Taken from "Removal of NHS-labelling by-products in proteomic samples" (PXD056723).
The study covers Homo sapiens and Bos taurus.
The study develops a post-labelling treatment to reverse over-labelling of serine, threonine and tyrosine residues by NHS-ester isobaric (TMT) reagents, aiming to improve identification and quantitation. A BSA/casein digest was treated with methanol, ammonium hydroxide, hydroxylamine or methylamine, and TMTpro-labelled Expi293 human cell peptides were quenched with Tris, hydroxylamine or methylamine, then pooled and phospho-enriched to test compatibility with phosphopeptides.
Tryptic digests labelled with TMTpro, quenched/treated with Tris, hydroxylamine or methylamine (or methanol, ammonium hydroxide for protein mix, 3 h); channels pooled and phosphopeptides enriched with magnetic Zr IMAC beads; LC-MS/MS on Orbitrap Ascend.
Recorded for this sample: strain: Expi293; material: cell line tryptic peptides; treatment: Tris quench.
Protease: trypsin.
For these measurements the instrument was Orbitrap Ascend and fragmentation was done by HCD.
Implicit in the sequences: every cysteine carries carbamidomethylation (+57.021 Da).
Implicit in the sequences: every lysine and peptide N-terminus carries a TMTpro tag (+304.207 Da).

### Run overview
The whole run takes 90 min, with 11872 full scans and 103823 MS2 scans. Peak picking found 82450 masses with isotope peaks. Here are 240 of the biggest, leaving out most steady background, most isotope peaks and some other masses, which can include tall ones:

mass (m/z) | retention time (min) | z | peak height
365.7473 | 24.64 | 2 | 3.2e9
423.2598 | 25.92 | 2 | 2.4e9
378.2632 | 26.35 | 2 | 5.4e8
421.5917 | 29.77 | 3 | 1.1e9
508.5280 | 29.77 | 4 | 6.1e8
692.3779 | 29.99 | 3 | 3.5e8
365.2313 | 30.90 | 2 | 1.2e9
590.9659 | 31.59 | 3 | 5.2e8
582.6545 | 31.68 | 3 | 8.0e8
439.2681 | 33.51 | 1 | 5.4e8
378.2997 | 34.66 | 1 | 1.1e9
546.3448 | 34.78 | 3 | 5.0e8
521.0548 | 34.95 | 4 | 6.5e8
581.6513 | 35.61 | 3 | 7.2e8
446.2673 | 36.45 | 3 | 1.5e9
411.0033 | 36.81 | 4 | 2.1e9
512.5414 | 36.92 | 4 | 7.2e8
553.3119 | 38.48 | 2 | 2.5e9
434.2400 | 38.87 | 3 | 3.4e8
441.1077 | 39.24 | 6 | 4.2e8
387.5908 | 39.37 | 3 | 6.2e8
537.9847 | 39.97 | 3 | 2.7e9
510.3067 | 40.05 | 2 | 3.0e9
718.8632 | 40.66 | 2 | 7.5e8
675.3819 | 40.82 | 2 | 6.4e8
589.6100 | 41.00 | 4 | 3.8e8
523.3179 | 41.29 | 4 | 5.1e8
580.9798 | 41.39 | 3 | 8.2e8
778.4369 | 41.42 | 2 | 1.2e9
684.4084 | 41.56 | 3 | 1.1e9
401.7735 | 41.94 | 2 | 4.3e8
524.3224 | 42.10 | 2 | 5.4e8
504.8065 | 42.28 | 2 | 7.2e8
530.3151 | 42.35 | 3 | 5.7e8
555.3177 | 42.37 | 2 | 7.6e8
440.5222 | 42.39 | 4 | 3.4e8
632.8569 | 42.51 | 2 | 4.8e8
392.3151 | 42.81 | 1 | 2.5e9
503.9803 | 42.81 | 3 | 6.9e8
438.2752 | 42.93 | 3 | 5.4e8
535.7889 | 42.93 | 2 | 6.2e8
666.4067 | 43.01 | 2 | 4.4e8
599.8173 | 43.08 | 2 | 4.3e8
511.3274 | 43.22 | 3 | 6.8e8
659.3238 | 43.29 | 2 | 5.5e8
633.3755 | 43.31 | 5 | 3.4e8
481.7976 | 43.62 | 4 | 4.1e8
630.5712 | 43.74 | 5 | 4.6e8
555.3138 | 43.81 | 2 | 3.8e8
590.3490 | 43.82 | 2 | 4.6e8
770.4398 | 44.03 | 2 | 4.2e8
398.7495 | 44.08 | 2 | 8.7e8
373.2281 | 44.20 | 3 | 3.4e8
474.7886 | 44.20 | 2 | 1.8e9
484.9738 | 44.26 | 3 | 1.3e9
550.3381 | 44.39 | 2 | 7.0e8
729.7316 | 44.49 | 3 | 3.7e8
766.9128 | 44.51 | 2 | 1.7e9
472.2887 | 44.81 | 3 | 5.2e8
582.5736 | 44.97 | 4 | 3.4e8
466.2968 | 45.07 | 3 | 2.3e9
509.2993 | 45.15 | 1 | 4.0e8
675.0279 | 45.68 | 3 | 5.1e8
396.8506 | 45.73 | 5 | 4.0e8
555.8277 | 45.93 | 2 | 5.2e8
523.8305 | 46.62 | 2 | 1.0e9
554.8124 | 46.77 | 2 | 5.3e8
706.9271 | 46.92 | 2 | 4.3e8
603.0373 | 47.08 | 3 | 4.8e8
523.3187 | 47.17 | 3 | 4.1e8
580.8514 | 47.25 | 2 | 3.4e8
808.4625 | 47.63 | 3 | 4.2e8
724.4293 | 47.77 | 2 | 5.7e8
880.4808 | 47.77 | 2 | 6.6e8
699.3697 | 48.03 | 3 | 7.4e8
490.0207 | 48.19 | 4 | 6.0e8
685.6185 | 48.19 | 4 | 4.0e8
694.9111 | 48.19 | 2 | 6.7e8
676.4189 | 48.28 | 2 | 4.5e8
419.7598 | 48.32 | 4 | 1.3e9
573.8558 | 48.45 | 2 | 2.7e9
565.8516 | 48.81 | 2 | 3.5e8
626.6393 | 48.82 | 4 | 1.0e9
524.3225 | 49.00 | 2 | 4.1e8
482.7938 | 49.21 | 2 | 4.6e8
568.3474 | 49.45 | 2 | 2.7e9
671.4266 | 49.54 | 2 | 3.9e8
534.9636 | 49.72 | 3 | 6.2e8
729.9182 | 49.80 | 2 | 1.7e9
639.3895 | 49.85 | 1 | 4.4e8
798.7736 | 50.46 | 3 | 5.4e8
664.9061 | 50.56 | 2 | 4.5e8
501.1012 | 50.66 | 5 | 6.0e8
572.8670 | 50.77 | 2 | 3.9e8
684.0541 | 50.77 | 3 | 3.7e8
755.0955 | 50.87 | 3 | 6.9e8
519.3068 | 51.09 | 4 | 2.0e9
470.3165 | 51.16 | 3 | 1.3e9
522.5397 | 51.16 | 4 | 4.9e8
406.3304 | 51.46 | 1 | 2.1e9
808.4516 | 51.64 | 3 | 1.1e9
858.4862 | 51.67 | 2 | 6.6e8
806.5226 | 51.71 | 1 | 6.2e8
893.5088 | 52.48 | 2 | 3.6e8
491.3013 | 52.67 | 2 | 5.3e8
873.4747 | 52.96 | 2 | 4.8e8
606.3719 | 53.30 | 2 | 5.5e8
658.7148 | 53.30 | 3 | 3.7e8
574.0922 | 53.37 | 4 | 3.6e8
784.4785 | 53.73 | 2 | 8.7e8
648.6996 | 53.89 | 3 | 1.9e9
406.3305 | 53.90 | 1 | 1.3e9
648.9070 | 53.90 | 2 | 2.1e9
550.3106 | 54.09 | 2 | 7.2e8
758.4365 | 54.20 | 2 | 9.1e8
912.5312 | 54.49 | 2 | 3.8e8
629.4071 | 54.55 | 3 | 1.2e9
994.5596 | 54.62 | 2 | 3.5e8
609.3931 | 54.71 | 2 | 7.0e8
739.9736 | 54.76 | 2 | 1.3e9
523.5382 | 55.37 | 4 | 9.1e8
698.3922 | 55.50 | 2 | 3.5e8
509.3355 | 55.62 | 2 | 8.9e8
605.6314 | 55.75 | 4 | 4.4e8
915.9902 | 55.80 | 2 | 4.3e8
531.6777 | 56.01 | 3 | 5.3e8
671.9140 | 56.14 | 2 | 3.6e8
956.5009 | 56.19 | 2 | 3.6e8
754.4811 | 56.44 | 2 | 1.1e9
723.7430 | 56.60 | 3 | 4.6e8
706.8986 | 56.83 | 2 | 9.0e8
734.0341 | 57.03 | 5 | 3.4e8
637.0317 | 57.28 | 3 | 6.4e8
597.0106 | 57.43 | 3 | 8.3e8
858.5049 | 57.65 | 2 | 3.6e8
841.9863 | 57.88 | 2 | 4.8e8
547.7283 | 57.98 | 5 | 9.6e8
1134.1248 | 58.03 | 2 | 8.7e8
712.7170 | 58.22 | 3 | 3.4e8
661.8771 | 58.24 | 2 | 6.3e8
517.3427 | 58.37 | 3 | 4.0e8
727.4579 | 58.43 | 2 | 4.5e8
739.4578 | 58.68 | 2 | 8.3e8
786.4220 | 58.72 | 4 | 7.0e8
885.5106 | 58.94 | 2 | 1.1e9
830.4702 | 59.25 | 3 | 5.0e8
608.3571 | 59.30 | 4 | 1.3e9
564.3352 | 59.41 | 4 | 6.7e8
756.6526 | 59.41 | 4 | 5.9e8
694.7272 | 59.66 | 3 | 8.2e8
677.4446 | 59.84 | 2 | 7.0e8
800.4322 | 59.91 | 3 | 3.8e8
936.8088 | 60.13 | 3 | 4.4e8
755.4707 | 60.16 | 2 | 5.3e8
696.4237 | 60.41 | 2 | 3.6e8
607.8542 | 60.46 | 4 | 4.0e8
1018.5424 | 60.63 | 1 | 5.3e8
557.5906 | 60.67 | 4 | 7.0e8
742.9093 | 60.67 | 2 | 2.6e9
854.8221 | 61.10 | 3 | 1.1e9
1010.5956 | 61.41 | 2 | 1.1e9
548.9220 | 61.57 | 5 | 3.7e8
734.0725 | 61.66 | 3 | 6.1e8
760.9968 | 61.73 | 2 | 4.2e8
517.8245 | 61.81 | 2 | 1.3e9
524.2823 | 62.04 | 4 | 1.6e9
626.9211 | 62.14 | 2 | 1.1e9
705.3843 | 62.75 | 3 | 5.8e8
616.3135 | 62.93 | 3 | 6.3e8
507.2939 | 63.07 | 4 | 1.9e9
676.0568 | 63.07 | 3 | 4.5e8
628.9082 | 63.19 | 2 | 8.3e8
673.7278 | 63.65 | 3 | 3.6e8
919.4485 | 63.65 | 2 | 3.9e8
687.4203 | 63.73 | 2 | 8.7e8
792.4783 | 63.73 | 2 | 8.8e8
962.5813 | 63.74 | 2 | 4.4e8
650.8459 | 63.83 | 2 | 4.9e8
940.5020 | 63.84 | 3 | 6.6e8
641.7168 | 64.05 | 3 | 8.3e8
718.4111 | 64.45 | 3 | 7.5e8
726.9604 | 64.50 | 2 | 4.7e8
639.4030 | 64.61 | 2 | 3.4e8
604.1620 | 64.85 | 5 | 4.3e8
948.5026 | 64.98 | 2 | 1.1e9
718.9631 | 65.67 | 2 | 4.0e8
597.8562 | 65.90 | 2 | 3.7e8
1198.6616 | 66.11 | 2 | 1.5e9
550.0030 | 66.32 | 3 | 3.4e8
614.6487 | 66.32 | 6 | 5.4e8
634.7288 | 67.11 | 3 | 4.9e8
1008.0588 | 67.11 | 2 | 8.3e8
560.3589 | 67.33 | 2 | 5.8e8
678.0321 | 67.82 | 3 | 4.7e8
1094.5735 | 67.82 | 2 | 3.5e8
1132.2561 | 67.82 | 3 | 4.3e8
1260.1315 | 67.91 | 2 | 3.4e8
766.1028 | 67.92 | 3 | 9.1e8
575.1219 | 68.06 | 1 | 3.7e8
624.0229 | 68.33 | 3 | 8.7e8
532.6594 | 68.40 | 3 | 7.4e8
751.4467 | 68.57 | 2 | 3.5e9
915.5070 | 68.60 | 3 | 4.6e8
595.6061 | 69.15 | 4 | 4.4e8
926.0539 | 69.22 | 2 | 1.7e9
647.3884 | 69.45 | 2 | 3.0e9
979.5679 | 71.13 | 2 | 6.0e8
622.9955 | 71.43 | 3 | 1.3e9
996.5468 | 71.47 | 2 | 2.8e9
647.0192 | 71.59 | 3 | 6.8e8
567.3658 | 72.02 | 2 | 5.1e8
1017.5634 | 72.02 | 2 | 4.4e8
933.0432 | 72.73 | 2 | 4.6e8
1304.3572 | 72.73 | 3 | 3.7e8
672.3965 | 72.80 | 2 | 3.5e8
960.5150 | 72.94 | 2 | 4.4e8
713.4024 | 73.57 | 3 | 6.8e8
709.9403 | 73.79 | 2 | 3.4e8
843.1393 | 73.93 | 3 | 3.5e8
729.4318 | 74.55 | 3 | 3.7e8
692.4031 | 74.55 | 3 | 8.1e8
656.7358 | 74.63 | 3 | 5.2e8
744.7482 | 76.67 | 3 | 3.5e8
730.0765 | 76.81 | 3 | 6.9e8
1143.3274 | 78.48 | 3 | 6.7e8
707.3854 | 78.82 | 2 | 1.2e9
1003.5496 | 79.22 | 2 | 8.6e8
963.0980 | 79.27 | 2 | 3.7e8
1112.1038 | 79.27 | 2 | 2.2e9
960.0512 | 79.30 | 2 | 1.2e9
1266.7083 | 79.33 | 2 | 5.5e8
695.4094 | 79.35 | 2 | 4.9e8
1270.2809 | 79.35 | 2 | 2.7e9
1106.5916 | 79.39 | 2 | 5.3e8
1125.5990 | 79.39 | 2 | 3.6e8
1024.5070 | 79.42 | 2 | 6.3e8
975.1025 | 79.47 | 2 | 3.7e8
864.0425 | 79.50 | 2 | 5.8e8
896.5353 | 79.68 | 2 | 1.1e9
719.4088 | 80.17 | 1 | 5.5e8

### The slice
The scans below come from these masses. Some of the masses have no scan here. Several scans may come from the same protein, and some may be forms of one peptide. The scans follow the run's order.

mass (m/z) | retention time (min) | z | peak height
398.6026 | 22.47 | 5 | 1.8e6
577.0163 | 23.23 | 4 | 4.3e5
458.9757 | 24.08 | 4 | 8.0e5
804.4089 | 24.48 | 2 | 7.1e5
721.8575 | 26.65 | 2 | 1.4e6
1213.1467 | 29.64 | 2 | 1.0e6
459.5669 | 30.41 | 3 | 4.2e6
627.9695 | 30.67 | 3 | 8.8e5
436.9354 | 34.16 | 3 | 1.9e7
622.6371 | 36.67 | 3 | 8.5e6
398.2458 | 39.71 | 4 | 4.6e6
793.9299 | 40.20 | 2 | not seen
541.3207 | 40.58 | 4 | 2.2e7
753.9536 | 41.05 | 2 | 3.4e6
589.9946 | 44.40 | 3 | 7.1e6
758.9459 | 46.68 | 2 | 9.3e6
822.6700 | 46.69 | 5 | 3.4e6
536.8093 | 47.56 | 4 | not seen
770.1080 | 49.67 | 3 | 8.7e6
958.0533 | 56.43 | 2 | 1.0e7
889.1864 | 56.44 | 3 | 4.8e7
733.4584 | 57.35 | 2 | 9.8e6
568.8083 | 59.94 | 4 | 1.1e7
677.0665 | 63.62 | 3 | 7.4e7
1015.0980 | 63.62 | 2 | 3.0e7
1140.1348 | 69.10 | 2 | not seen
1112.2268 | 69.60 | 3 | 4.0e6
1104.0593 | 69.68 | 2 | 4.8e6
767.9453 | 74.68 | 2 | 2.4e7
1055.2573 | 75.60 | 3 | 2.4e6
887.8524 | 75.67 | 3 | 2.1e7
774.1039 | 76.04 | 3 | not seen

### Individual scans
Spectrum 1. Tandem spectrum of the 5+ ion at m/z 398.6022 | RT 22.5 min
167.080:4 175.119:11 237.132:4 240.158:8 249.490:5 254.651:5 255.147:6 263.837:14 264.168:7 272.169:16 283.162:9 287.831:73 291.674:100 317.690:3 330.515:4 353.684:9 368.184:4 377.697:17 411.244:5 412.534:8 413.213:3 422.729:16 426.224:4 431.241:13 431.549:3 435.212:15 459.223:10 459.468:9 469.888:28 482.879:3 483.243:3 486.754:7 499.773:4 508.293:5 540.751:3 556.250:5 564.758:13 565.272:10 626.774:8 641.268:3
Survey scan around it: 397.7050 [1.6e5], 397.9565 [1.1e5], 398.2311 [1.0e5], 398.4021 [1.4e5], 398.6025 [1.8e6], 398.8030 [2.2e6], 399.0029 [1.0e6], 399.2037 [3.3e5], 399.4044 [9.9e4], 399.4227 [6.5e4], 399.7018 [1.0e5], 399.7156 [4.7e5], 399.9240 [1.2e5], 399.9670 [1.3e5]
Identified fragments:
ion	m/z
y(1)	175.119
b(3)+++	249.490
y(4)-NH3++	254.651
y(2)-NH3	255.147
y(2)	272.169
y(5)-NH3++	283.162
b(4)+++	287.831
y(5)++	291.674
b(5)+++	330.515
y(7)++	377.697
y(3)-NH3	411.244
b(7)+++	412.534
b(4)-NH3++	422.729
b(4)++	431.241
b(8)+++	431.549
y(8)++	435.212
b(9)+++	469.888
b(5)-NH3++	486.754
y(4)-NH3	508.293
y(10)-NH3++	556.250
y(10)++	564.758
Candidate sequences: {"RREDQMDGDGPRPR": "99%"}

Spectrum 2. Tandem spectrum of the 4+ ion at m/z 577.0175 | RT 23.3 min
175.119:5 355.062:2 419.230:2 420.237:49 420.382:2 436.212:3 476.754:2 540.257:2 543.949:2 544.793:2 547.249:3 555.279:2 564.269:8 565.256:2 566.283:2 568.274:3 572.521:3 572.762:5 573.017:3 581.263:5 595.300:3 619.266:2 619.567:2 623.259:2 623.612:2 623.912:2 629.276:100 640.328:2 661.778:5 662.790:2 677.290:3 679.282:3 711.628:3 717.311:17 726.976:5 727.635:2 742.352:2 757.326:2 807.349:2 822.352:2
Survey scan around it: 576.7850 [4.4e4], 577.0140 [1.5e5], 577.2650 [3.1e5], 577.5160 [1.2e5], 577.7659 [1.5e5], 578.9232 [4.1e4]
Identified fragments:
ion	m/z
y(1)	175.119
b(1)	420.237
y(4)	436.212
y(5)-NH3	547.249
y(5)	564.269
p-H2O++++	572.521
p-NH3++++	572.762
p-NH3++++ iso1	573.017
b(11)+++	581.263
b(7)-NH3++	595.300
y(15)+++	629.276
y(6)	679.282
y(12)++	757.326
y(7)	807.349
Candidate sequences: {"DSREEREYEQDQSSSR": "90%"}

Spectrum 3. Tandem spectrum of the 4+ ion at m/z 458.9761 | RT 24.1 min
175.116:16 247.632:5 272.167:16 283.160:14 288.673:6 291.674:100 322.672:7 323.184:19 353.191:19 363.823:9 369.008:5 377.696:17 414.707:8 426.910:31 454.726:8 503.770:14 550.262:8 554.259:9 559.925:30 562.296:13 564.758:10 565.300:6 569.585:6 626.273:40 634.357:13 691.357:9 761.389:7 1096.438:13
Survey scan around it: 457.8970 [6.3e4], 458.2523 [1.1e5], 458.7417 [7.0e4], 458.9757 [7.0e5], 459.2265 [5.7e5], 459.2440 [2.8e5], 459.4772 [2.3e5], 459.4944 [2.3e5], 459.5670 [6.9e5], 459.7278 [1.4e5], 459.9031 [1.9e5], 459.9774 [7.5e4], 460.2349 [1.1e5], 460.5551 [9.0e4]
Relative to scan 1, the neutral mass is about 156.10 Da lighter. The peaks in common include scan 1's y(1), y(2), y(5)++, y(7)++ and y(10)++. Shifted by that mass, divided by the ion's charge: that scan's b(4)++ to 353.191 (b(3)++ here).
Identified fragments:
ion	m/z
y(1)	175.116
y(2)	272.167
y(5)-NH3++	283.160
y(5)++	291.674
b(3)++	353.191
y(7)++	377.696
y(10)++	564.758
b(8)++	626.273
Candidate sequences: {"REDQMDGDGPRPR": "90%"}

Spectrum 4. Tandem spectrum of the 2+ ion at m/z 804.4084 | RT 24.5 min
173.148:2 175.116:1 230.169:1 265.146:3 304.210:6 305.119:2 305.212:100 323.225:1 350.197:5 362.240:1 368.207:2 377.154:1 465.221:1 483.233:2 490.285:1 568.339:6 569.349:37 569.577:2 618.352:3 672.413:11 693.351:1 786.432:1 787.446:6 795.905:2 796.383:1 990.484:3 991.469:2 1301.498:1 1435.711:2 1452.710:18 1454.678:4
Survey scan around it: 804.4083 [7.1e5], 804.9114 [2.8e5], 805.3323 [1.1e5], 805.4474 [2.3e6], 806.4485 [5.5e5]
Identified fragments:
ion	m/z
y(1)	175.116
whole tag	305.212
b(1)	362.240
b(2)	490.285
b(3)	618.352
y(7)	693.351
b(5)	786.432
p-NH3++	795.905
y(10)	990.484
Candidate sequences: {"GQQPAEATASTSR": "90%"}

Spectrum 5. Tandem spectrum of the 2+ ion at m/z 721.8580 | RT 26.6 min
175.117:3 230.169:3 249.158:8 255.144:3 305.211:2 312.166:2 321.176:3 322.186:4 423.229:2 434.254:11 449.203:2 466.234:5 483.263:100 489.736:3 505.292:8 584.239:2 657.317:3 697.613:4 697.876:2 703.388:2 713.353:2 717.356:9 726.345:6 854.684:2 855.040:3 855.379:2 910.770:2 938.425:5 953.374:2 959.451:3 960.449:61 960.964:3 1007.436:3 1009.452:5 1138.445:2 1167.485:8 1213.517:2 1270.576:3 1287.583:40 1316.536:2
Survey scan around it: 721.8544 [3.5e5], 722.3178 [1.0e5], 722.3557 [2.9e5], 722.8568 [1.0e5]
Identified fragments:
ion	m/z
y(1)	175.117
y(2)-NH3	255.144
whole tag	305.211
y(3)-NH3	312.166
b(1)	434.254
y(5)-NH3	466.234
y(5)	483.263
b(2)	505.292
p-NH3++	713.353
y(7)	726.345
y(9)	938.425
b(6)	960.449
y(10)	1009.452
Candidate sequences: {"EAPDQDPGGPR": "99%"}

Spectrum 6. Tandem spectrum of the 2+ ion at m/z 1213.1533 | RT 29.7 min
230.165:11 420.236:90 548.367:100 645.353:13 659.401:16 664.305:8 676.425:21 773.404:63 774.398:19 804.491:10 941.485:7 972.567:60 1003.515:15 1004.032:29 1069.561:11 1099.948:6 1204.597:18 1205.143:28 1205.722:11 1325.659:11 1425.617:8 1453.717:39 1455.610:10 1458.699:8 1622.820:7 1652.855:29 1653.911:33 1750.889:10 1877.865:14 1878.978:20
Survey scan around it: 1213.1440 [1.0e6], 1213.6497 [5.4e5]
Identified fragments:
ion	m/z
b(1)	420.236
y(2)	548.367
b(3)	645.353
y(3)-NH3	659.401
y(3)	676.425
b(4)	773.404
y(4)	804.491
b(6)	941.485
y(6)	972.567
y(15)++	1003.515
b(7)	1069.561
b(9)	1325.659
b(10)	1453.717
y(12)	1652.855
Candidate sequences: {"DPQQPAQQQQPAQQPK": "99%"}

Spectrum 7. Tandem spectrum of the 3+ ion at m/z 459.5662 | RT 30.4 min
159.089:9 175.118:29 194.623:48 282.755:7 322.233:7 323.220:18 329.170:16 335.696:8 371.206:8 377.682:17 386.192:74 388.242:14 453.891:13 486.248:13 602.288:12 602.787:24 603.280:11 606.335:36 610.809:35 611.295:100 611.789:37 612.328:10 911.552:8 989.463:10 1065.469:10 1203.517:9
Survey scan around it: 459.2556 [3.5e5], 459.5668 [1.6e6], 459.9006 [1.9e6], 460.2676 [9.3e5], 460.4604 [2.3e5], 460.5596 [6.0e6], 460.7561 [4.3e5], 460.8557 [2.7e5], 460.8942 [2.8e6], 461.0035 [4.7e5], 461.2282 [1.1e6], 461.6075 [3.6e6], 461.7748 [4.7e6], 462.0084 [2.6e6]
Identified fragments:
ion	m/z
Imm-W	159.089
y(1)	175.118
y(3)++	194.623
y(6)++	329.170
y(3)-NH3	371.206
y(7)-NH3++	377.682
y(7)++	386.192
y(3)	388.242
p-NH3+++	453.891
y(4)-NH3	486.248
b(6)	989.463
Candidate sequences: {"WDNGPDGRR": "95%"}

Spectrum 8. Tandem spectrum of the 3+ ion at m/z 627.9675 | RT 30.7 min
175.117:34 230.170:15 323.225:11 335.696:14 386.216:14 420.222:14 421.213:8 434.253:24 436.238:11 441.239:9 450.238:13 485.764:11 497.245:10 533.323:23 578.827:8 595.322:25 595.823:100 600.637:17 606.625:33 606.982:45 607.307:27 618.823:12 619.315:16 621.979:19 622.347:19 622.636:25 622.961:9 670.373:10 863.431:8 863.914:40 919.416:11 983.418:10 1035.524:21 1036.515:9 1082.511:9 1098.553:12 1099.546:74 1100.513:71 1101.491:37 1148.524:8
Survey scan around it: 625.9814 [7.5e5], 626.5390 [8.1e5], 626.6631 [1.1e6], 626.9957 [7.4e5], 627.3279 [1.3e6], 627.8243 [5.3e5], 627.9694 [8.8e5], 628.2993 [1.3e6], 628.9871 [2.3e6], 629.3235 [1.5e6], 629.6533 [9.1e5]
Identified fragments:
ion	m/z
y(1)	175.117
b(3)++	335.696
b(4)++	386.216
b(1)	434.253
b(5)-H2O++	441.239
b(5)++	450.238
b(6)++	485.764
b(2)	533.323
b(8)++	607.307
b(3)	670.373
y(8)-CH4SO	919.416
y(8)	983.418
b(7)	1099.546
y(10)-CH4SO	1148.524
Candidate sequences: {"EVHTQAENAEFM(ox)R": "99%"}

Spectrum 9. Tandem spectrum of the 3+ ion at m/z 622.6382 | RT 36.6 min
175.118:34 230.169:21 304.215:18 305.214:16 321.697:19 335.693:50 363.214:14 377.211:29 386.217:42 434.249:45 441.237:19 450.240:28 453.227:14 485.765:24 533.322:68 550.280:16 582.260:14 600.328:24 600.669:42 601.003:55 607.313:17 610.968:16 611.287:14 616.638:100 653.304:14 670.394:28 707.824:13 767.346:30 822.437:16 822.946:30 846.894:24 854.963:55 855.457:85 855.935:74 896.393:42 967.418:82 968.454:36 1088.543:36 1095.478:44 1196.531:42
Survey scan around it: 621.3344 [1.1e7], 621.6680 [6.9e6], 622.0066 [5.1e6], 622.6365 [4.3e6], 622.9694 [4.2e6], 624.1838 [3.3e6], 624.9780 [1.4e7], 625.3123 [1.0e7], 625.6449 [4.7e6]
Against scan 8, this peptide measures about 15.99 Da lighter. Shared peaks include that scan's b(1), b(2), b(3)++, b(4)++, b(5)++, b(6)++, b(8)++ and y(1). Shifted by that mass: scan 8's y(8) to 967.418.
Identified fragments:
ion	m/z
y(1)	175.118
whole tag	305.214
b(3)++	335.693
b(4)-H2O++	377.211
b(4)++	386.217
b(1)	434.249
b(5)-H2O++	441.237
b(5)++	450.240
y(3)	453.227
b(6)++	485.765
b(2)	533.322
b(7)++	550.280
y(4)	582.260
b(8)++	607.313
p-H2O+++	616.638
y(5)	653.304
b(3)	670.394
y(12)-H2O++	707.824
y(6)	767.346
y(7)	896.393
y(8)	967.418
y(9)	1095.478
y(10)	1196.531
Candidate sequences: {"EVHTQAENAEFMR": "99%"}

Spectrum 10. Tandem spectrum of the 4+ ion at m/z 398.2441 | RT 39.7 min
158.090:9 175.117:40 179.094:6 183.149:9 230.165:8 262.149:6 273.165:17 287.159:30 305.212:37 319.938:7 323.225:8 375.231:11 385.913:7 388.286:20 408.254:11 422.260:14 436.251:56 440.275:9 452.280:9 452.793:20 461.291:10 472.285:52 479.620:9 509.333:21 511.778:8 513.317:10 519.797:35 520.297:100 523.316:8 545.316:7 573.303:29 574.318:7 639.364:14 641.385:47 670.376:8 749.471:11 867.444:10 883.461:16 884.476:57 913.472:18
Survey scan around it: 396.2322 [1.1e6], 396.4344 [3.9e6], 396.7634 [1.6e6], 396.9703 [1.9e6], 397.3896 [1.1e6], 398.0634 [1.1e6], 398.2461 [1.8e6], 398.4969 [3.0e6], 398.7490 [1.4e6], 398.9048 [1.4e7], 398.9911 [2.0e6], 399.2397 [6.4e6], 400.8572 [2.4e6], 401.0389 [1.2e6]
Identified fragments:
ion	m/z
y(1)-NH3	158.090
y(1)	175.117
y(2)	262.149
b(2)++	287.159
whole tag	305.212
y(3)	375.231
a(1)	408.254
b(1)	436.251
y(5)++	452.793
y(4)	472.285
y(6)++	509.333
a(2)	545.316
b(2)	573.303
Candidate sequences: {"MHLKPISR": "99%"}

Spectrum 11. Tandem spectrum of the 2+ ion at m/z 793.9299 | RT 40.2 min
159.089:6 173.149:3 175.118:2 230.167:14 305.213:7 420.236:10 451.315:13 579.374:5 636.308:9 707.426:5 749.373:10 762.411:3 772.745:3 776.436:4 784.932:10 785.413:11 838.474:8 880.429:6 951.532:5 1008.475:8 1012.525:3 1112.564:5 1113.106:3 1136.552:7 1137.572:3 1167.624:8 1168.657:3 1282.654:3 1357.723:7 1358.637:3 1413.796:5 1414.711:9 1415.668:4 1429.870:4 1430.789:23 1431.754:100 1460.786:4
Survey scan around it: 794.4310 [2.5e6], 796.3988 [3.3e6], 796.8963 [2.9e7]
Identified fragments:
ion	m/z
whole tag	305.213
b(1)	420.236
y(1)	451.315
y(2)	579.374
b(3)	636.308
y(3)	707.426
p-H2O++	784.932
p-NH3++	785.413
y(4)	838.474
b(5)	880.429
b(6)	1008.475
b(7)	1136.552
y(7)	1167.624
Candidate sequences: {"DSEIMQQK": "99%"}

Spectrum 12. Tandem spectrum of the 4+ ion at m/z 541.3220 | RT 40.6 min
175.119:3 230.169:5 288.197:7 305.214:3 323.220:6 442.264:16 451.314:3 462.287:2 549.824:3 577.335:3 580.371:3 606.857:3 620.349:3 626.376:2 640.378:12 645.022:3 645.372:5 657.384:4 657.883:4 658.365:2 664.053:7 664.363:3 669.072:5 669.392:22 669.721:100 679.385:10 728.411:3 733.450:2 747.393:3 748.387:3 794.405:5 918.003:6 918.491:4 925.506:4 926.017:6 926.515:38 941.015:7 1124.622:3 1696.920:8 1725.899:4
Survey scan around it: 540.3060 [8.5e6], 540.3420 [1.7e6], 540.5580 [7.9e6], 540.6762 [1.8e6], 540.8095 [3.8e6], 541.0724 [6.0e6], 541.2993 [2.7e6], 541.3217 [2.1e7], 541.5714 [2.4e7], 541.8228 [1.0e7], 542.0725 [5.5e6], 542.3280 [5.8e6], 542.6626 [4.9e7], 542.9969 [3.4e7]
Identified fragments:
ion	m/z
y(4)++	442.264
y(1)	451.314
b(3)++	462.287
y(2)	580.371
y(7)++	620.349
b(6)++	640.378
Candidate sequences: {"GKELNEFREK": "90%"}

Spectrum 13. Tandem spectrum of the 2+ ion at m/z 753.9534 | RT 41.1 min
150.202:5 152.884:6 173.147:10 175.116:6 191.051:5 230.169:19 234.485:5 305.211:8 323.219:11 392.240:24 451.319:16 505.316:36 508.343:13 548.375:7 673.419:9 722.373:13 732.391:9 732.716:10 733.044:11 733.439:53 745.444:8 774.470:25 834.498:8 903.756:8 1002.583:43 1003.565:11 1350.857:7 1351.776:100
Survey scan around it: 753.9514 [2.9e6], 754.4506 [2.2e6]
Identified fragments:
ion	m/z
whole tag	305.211
b(1)	392.240
y(1)	451.319
y(2)	508.343
b(4)	673.419
y(4)	733.439
p-NH3++	745.444
b(5)	774.470
y(5)	834.498
y(7)	1002.583
Candidate sequences: {"SLPATPQGK": "99%"}

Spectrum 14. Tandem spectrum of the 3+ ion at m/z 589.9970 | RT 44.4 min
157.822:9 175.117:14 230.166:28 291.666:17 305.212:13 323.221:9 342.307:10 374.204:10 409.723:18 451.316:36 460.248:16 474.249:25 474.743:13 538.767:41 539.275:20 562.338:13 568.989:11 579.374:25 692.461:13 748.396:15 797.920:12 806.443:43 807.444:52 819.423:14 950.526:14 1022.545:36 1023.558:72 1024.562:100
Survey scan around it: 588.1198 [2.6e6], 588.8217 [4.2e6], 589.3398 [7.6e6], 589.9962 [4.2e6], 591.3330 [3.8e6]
Identified fragments:
ion	m/z
b(3)-H2O++	291.666
whole tag	305.212
b(4)++	374.204
b(5)++	409.723
y(1)	451.316
b(6)++	474.249
b(7)++	538.767
y(2)-NH3	562.338
y(2)	579.374
y(3)	692.461
y(5)	950.526
Candidate sequences: {"GHTFAEELQK": "95%"}

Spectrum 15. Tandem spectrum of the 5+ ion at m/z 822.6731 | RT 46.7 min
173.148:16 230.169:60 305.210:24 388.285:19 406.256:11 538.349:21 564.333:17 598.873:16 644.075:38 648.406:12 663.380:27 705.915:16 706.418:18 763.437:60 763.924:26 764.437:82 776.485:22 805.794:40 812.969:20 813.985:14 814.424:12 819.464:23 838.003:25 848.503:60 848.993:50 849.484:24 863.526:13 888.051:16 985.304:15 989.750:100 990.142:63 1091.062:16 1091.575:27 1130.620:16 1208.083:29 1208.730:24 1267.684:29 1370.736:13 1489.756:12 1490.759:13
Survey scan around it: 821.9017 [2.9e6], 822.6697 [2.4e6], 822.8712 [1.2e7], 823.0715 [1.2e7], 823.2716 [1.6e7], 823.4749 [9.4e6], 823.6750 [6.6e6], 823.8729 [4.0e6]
Identified fragments: no ion series assigned
Candidate sequences: unidentified

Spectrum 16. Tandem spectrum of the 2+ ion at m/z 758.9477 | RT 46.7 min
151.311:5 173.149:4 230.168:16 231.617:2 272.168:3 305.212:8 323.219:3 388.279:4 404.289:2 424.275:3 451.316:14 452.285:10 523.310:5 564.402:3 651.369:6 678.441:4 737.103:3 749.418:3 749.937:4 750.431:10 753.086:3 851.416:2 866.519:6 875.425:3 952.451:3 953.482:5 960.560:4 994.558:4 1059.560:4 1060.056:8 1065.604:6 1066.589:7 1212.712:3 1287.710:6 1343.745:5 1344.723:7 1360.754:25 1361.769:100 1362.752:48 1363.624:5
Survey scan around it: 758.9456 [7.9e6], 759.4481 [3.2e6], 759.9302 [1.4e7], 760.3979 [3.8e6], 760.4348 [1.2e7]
Identified fragments:
ion	m/z
whole tag	305.212
y(1)	451.316
b(1)	452.285
b(2)	523.310
y(2)	564.402
b(3)	651.369
y(3)	678.441
p-H2O++	749.937
p-NH3++	750.431
y(5)	866.519
b(6)	953.482
y(6)	994.558
y(7)	1065.604
b(7)	1066.589
Candidate sequences: {"FAQSTNLK": "85%"}

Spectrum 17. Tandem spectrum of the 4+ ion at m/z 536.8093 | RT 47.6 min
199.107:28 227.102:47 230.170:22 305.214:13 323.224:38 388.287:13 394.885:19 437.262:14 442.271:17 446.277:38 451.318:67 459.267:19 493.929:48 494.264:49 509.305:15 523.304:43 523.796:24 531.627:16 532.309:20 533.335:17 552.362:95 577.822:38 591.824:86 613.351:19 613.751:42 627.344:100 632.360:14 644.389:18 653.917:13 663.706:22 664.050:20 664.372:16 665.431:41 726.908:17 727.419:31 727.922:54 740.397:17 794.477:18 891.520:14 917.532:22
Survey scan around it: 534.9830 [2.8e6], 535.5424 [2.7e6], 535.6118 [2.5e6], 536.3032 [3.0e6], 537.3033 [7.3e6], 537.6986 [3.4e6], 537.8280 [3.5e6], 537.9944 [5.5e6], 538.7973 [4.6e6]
Identified fragments:
ion	m/z
internal PE-CO	199.107
internal PE	227.102
whole tag	305.214
b(8)+++	394.885
y(5)-H2O++	437.262
y(5)++	446.277
y(1)	451.318
b(5)++	459.267
b(11)+++	493.929
b(11)+++ iso1	494.264
b(7)++	523.304
b(12)+++	531.627
p-H2O++++	532.309
b(2)	533.335
y(2)	552.362
b(8)++	591.824
b(9)++	627.344
b(11)++	740.397
y(4)	794.477
b(5)	917.532
Candidate sequences: {"IDRLDGAHAPELTK": "99%"}

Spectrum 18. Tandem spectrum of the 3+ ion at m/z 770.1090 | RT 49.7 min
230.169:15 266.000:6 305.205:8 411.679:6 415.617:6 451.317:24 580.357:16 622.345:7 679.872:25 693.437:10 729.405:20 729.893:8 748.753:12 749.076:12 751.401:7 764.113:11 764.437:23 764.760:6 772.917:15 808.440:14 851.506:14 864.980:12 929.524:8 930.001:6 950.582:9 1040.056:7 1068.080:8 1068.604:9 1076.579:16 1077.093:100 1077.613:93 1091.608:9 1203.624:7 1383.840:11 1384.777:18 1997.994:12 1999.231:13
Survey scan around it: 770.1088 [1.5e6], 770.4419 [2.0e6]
Identified fragments:
ion	m/z
y(1)	451.317
y(2)	580.357
b(7)++	679.872
y(3)	693.437
b(8)++	729.405
p-H2O+++	764.113
p-NH3+++	764.437
b(9)++	772.917
b(10)++	808.440
y(5)	851.506
b(11)++	864.980
y(6)	950.582
Candidate sequences: {"GKFNTSDVSAIEK": "99%"}

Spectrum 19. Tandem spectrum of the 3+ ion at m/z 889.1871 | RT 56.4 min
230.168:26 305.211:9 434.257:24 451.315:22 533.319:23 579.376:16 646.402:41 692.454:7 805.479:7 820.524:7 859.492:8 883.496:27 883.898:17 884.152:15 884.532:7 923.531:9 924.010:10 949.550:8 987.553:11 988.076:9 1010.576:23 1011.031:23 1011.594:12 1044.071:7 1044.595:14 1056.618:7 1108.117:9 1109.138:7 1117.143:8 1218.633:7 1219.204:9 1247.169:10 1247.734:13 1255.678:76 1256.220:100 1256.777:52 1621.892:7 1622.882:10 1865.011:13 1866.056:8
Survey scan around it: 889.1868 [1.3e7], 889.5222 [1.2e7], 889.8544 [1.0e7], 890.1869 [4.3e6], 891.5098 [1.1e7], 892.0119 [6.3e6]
Identified fragments:
ion	m/z
whole tag	305.211
b(1)	434.257
y(1)	451.315
b(2)	533.319
y(2)	579.376
b(3)	646.402
y(3)	692.454
y(8)++	805.479
y(4)	820.524
p-NH3+++	883.496
b(11)++	923.531
y(5)	949.550
b(12)++	987.553
y(12)++	1010.576
b(7)	1056.618
b(14)++	1108.117
Candidate sequences: {"EVLPALENNKEQIQK": "99%"}

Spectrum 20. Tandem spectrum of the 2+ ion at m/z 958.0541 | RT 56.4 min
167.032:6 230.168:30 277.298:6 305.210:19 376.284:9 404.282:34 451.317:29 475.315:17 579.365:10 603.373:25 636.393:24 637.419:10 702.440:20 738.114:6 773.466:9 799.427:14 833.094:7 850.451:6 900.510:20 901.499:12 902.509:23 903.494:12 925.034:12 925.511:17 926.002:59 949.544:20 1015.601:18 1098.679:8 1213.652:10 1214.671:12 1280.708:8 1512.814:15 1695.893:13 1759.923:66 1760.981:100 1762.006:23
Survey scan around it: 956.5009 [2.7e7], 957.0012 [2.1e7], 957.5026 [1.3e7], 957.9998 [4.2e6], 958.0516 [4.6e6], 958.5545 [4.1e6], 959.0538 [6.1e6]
Identified fragments:
ion	m/z
whole tag	305.210
a(1)	376.284
b(1)	404.282
y(1)	451.317
b(2)	475.315
y(2)	579.365
b(3)	603.373
y(3)	636.393
b(4)	702.440
b(5)	773.466
y(5)	900.510
b(6)	902.509
p-NH3++	949.544
b(7)	1015.601
y(8)	1213.652
Candidate sequences: {"VAQVAEITYGQK": "99%"}

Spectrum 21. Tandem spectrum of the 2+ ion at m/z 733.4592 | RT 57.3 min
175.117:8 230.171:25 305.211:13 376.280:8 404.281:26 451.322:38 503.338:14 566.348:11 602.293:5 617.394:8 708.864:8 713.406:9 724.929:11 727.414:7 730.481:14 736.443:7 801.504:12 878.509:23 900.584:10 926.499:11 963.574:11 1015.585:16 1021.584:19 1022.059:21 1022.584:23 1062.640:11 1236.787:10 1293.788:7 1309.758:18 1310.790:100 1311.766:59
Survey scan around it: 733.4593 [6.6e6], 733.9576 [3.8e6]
Identified fragments:
ion	m/z
whole tag	305.211
b(1)	404.281
y(1)	451.322
y(2)	566.348
b(3)	617.394
b(4)	730.481
y(4)	736.443
b(5)	801.504
b(6)	900.584
y(6)	963.574
y(7)	1062.640
Candidate sequences: {"VVNLAVDK": "99%"}

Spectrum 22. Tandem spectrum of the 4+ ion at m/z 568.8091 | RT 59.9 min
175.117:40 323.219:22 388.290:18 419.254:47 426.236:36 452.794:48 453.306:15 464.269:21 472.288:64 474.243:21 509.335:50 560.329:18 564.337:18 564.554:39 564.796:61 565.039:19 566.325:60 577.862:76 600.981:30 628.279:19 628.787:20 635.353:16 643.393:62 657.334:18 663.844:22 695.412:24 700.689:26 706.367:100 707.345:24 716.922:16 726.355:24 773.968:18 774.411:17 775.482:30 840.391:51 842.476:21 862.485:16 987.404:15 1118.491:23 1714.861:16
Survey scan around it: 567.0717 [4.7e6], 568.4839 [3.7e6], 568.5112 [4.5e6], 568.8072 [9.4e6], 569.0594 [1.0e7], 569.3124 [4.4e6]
Against scan 10, the neutral mass is about 682.26 Da heavier. Shared peaks include that scan's y(1), y(4), y(5)++ and y(6)++. Moved by the same mass, divided by the ion's charge: scan 10's b(1) to 1118.491 (b(7) here), b(2)++ to 628.279 (b(8)++ here).
Identified fragments:
ion	m/z
y(1)	175.117
b(2)	419.254
y(5)++	452.794
y(4)	472.288
y(6)++	509.335
p-NH3++++	564.554
b(3)	566.325
y(7)++	577.862
b(10)+++	600.981
b(8)++	628.279
y(8)++	643.393
y(9)++	716.922
b(4)	726.355
b(5)	840.391
b(7)	1118.491
Candidate sequences: {"GGFCNFMHLKPISR": "99%"}

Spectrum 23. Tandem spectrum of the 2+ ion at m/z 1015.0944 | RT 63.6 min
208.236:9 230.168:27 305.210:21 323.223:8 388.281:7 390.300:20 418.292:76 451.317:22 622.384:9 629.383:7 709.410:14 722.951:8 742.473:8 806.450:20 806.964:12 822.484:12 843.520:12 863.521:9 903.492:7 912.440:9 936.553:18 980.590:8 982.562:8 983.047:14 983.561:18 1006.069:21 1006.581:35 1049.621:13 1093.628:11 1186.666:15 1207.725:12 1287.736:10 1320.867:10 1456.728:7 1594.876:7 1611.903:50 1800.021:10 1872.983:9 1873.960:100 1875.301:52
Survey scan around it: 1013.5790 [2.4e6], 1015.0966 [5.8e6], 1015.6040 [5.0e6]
Identified fragments:
ion	m/z
whole tag	305.210
a(1)	390.300
b(1)	418.292
y(1)	451.317
y(3)	622.384
b(3)	629.383
y(4)	709.410
b(4)	742.473
y(12)++	806.450
y(5)	822.484
b(5)	843.520
y(6)	936.553
b(6)	980.590
p-NH3++	1006.581
y(7)	1049.621
y(8)	1186.666
b(8)	1207.725
y(9)	1287.736
y(12)-NH3	1594.876
y(12)	1611.903
Candidate sequences: {"LPNLTHLNLSGNK": "99%"}

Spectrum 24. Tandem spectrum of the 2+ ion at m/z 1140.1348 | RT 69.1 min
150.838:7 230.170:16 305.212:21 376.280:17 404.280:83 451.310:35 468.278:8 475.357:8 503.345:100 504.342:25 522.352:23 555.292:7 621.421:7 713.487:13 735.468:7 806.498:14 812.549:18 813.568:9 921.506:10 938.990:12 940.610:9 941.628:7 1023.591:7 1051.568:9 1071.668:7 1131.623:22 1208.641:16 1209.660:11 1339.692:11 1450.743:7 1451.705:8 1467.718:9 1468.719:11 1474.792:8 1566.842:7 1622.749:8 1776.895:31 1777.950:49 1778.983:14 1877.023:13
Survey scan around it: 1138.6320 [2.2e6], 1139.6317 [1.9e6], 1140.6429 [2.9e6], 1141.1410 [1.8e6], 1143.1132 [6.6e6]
Identified fragments:
ion	m/z
whole tag	305.212
a(1)	376.280
b(1)	404.280
y(1)	451.310
a(2)	475.357
b(2)	503.345
y(2)-H2O	504.342
y(2)	522.352
y(3)	621.421
b(4)	713.487
y(4)	735.468
y(5)	806.498
b(5)	812.549
b(6)	940.610
b(7)	1071.668
p-NH3++	1131.623
y(9)	1208.641
y(10)	1339.692
y(11)-NH3	1450.743
y(11)	1467.718
y(11) iso1	1468.719
y(12)	1566.842
Candidate sequences: {"VVPLVQMGETDANVAK": "99%"}

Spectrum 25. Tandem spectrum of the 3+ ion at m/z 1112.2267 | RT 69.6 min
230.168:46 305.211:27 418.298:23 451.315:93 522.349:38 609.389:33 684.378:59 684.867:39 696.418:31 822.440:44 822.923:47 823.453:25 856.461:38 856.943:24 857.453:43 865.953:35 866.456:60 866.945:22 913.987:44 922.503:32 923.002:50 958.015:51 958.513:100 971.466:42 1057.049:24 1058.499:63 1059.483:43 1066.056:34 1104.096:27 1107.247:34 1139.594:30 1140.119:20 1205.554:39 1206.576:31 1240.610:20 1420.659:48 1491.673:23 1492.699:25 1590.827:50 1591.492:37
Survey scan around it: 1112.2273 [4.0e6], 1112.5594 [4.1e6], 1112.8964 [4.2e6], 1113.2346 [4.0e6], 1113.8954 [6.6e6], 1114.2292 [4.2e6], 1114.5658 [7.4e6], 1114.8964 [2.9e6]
Identified fragments:
ion	m/z
whole tag	305.211
b(1)	418.298
y(1)	451.315
y(2)	522.349
y(3)	609.389
b(7)++	684.378
y(4)	696.418
b(9)++	822.440
y(5)	856.461
b(10)-H2O++	856.943
b(10)-NH3++	857.453
b(10)++	865.953
b(10)++ iso1	866.456
b(11)-NH3++	913.987
b(11)++	922.503
b(11)++ iso1	923.002
b(12)++	958.015
b(12)++ iso1	958.513
y(6)	971.466
b(14)-NH3++	1057.049
y(7)	1058.499
y(8)	1205.554
y(10)	1420.659
y(11)	1491.673
Candidate sequences: {"IKSGEEDFESLASQFSDCSSAK": "99%"}

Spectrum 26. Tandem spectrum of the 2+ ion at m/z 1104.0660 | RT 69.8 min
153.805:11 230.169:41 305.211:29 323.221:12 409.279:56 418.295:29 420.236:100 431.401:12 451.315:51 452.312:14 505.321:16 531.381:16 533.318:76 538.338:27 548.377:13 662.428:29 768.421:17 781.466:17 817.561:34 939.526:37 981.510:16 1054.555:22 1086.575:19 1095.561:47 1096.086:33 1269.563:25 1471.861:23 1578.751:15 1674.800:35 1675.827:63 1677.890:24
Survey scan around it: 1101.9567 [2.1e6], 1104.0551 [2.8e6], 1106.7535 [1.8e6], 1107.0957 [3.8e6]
Identified fragments:
ion	m/z
whole tag	305.211
b(1)	420.236
y(1)	451.315
a(2)	505.321
b(2)	533.318
y(2)	538.338
y(5)	781.466
y(7)	939.526
y(8)	1054.555
p-NH3++	1095.561
y(13)	1674.800
Candidate sequences: {"DIPNMFMDSAGSVSK": "90%"}

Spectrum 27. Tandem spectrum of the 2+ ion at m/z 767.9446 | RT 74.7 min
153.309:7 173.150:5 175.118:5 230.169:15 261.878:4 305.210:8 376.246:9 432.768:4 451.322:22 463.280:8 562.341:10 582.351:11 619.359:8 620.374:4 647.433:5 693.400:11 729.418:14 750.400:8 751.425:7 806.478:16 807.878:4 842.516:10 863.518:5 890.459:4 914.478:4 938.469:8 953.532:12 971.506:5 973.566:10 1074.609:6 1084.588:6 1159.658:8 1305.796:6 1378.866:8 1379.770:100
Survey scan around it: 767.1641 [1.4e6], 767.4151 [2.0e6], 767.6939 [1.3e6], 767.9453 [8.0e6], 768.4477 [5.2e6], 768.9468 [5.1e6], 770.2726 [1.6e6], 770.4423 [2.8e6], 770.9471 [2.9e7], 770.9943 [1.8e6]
Identified fragments:
ion	m/z
b(1)	376.246
y(1)	451.322
b(2)	463.280
b(3)	562.341
y(2)	582.351
b(4)	693.400
y(3)	729.418
b(5)	806.478
y(4)	842.516
b(6)	953.532
y(5)	973.566
b(7)	1084.588
y(7)	1159.658
Candidate sequences: {"ASVMLFMK": "99%"}

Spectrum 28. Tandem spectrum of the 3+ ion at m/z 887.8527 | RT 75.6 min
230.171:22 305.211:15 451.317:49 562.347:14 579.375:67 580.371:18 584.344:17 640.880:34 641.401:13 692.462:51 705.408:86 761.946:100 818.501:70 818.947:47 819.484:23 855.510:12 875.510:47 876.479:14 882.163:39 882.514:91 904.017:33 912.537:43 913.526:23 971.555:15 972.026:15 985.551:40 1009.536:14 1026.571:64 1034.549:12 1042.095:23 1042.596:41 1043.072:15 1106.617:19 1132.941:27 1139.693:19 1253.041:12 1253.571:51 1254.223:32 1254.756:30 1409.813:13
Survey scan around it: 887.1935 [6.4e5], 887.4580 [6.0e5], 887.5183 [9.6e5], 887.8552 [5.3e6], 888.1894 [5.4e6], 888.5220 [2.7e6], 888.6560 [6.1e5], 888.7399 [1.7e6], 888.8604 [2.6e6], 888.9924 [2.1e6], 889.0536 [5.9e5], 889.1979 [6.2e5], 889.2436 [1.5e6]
Identified fragments:
ion	m/z
whole tag	305.211
y(1)	451.317
y(2)-NH3	562.347
y(2)	579.375
b(5)++	584.344
b(6)++	640.880
y(3)	692.462
b(7)++	705.408
b(8)++	761.946
b(9)++	818.501
y(4)	855.510
b(10)++	875.510
p-NH3+++	882.163
b(11)++	904.017
y(5)	912.537
b(12)++	985.551
y(6)	1026.571
b(13)++	1042.095
b(13)++ iso1	1042.596
y(7)	1139.693
b(7)	1409.813
Candidate sequences: {"TKEEALELINGYIQK": "99%"}

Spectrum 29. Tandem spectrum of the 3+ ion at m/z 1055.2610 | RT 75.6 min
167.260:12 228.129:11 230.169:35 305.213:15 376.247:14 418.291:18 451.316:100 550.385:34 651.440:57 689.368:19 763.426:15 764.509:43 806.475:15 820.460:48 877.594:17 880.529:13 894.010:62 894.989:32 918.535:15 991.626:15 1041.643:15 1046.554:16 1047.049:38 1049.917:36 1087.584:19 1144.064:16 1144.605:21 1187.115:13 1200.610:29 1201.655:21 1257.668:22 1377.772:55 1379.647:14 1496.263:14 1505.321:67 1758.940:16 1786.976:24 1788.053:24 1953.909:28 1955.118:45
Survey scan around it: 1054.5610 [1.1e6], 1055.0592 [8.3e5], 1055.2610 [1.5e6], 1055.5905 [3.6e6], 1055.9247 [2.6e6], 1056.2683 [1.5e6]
Identified fragments:
ion	m/z
whole tag	305.213
b(1)	418.291
y(1)	451.316
y(2)	550.385
y(3)	651.440
y(4)	764.509
b(12)++	820.460
y(5)	877.594
b(13)++	894.010
b(5)	918.535
y(6)	991.626
b(17)++	1144.064
b(18)++	1200.610
y(18)++	1201.655
y(19)-NH3++	1257.668
y(9)	1377.772
b(13)	1786.976
Candidate sequences: {"LSQERPGVLLNQFPCENLLTVK": "90%"}

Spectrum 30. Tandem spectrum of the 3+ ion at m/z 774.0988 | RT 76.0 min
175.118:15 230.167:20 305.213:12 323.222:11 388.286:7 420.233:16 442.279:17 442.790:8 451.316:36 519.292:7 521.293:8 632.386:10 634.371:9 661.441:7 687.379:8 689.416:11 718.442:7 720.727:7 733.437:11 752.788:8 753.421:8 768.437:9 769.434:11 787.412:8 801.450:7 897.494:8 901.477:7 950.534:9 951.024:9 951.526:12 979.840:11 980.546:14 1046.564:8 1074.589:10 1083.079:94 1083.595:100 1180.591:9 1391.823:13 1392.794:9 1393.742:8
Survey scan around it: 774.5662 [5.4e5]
Identified fragments:
ion	m/z
y(1)	175.118
whole tag	305.213
b(1)	420.233
y(4)++	442.279
b(3)	632.386
b(4)	689.416
p-NH3+++	768.437
y(13)++	901.477
b(6)	950.534
y(14)++	951.024
y(14)++ iso1	951.526
Candidate sequences: {"DVIGFNMAGLDYLKR": "90%"}

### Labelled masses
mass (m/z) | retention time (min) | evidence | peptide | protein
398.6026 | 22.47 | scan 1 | RREDQMDGDGPRPR | SURF2
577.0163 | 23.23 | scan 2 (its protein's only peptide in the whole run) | DSREEREYEQDQSSSR | ZC3H13 (rests on one peptide)
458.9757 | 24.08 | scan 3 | REDQMDGDGPRPR | SURF2
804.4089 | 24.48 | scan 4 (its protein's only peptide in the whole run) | GQQPAEATASTSR | PNMA8A (rests on one peptide)
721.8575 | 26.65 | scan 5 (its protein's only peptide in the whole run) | EAPDQDPGGPR | DUS2 (rests on one peptide)
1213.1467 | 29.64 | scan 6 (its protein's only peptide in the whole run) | DPQQPAQQQQPAQQPK | CCNK (rests on one peptide)
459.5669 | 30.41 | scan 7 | WDNGPDGRR | TTLL12
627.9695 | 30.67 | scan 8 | EVHTQAENAEFM(ox)R | HMOX1
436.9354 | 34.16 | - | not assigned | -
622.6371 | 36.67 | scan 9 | EVHTQAENAEFMR | HMOX1
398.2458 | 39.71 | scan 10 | MHLKPISR | U2AF1
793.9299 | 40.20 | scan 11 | DSEIMQQK | SERF2 (or a close relative)
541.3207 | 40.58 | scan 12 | GKELNEFREK | PFDN2
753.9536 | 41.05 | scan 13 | SLPATPQGK | CHAF1A
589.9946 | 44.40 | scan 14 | GHTFAEELQK | MMAB
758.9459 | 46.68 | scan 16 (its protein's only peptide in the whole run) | FAQSTNLK | YY1 (or a close relative) (rests on one peptide)
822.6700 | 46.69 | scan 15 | not assigned | -
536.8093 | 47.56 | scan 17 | IDRLDGAHAPELTK | GLRX3
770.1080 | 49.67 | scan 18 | GKFNTSDVSAIEK | HK1
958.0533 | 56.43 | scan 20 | VAQVAEITYGQK | ERLIN2
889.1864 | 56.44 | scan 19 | EVLPALENNKEQIQK | PFDN2
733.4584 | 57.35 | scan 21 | VVNLAVDK | WDR3
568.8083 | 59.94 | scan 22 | GGFCNFMHLKPISR | U2AF1
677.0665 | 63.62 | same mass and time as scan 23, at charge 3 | LPNLTHLNLSGNK | ANP32B
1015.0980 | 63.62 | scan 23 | LPNLTHLNLSGNK | ANP32B
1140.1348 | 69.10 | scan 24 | VVPLVQMGETDANVAK | MMAB
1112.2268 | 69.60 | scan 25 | IKSGEEDFESLASQFSDCSSAK | PIN1
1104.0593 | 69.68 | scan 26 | DIPNMFMDSAGSVSK | ERLIN2
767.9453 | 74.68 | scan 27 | ASVMLFMK | GLRX3
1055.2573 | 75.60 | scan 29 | LSQERPGVLLNQFPCENLLTVK | TTLL12
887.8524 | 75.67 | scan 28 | TKEEALELINGYIQK | PIN1
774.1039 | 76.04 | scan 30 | DVIGFNMAGLDYLKR | WDR3

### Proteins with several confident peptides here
- Scans 1 and 3: 2 peptides of Surfeit locus protein 2 (SURF2, Q15527). These scans cover residues 134-147 of its 256 residues.
- Scans 7 and 29: 2 peptides of Tubulin--tyrosine ligase-like protein 12 (TTLL12, Q14166). These scans cover residues 347-368 and 589-597 of its 644 residues.
- Scans 10 and 22: 2 peptides of Splicing factor U2AF 35 kDa subunit (U2AF1, Q01081). These scans cover residues 166-179 of its 240 residues.
- Scans 12 and 19: 2 peptides of Prefoldin subunit 2 (PFDN2, Q9UHV9). These scans cover residues 85-99 and 112-121 of its 154 residues.
- Scans 14 and 24: 2 peptides of Corrinoid adenosyltransferase MMAB (MMAB, Q96EY8). These scans cover residues 107-116 and 196-211 of its 250 residues.
- Scans 17 and 27: 2 peptides of Glutaredoxin-3 (GLRX3, O76003). These scans cover residues 97-110 and 246-253 of its 335 residues.
- Scans 20 and 26: 2 peptides of Erlin-2 (ERLIN2, O94905). These scans cover residues 221-232 and 300-314 of its 339 residues.
- Scans 21 and 30: 2 peptides of WD repeat-containing protein 3 (WDR3, Q9UNX4). These scans cover residues 282-289 and 893-907 of its 943 residues.
- Scans 25 and 28: 2 peptides of Peptidyl-prolyl cis-trans isomerase NIMA-interacting 1 (PIN1, Q13526). These scans cover residues 81-117 of its 163 residues.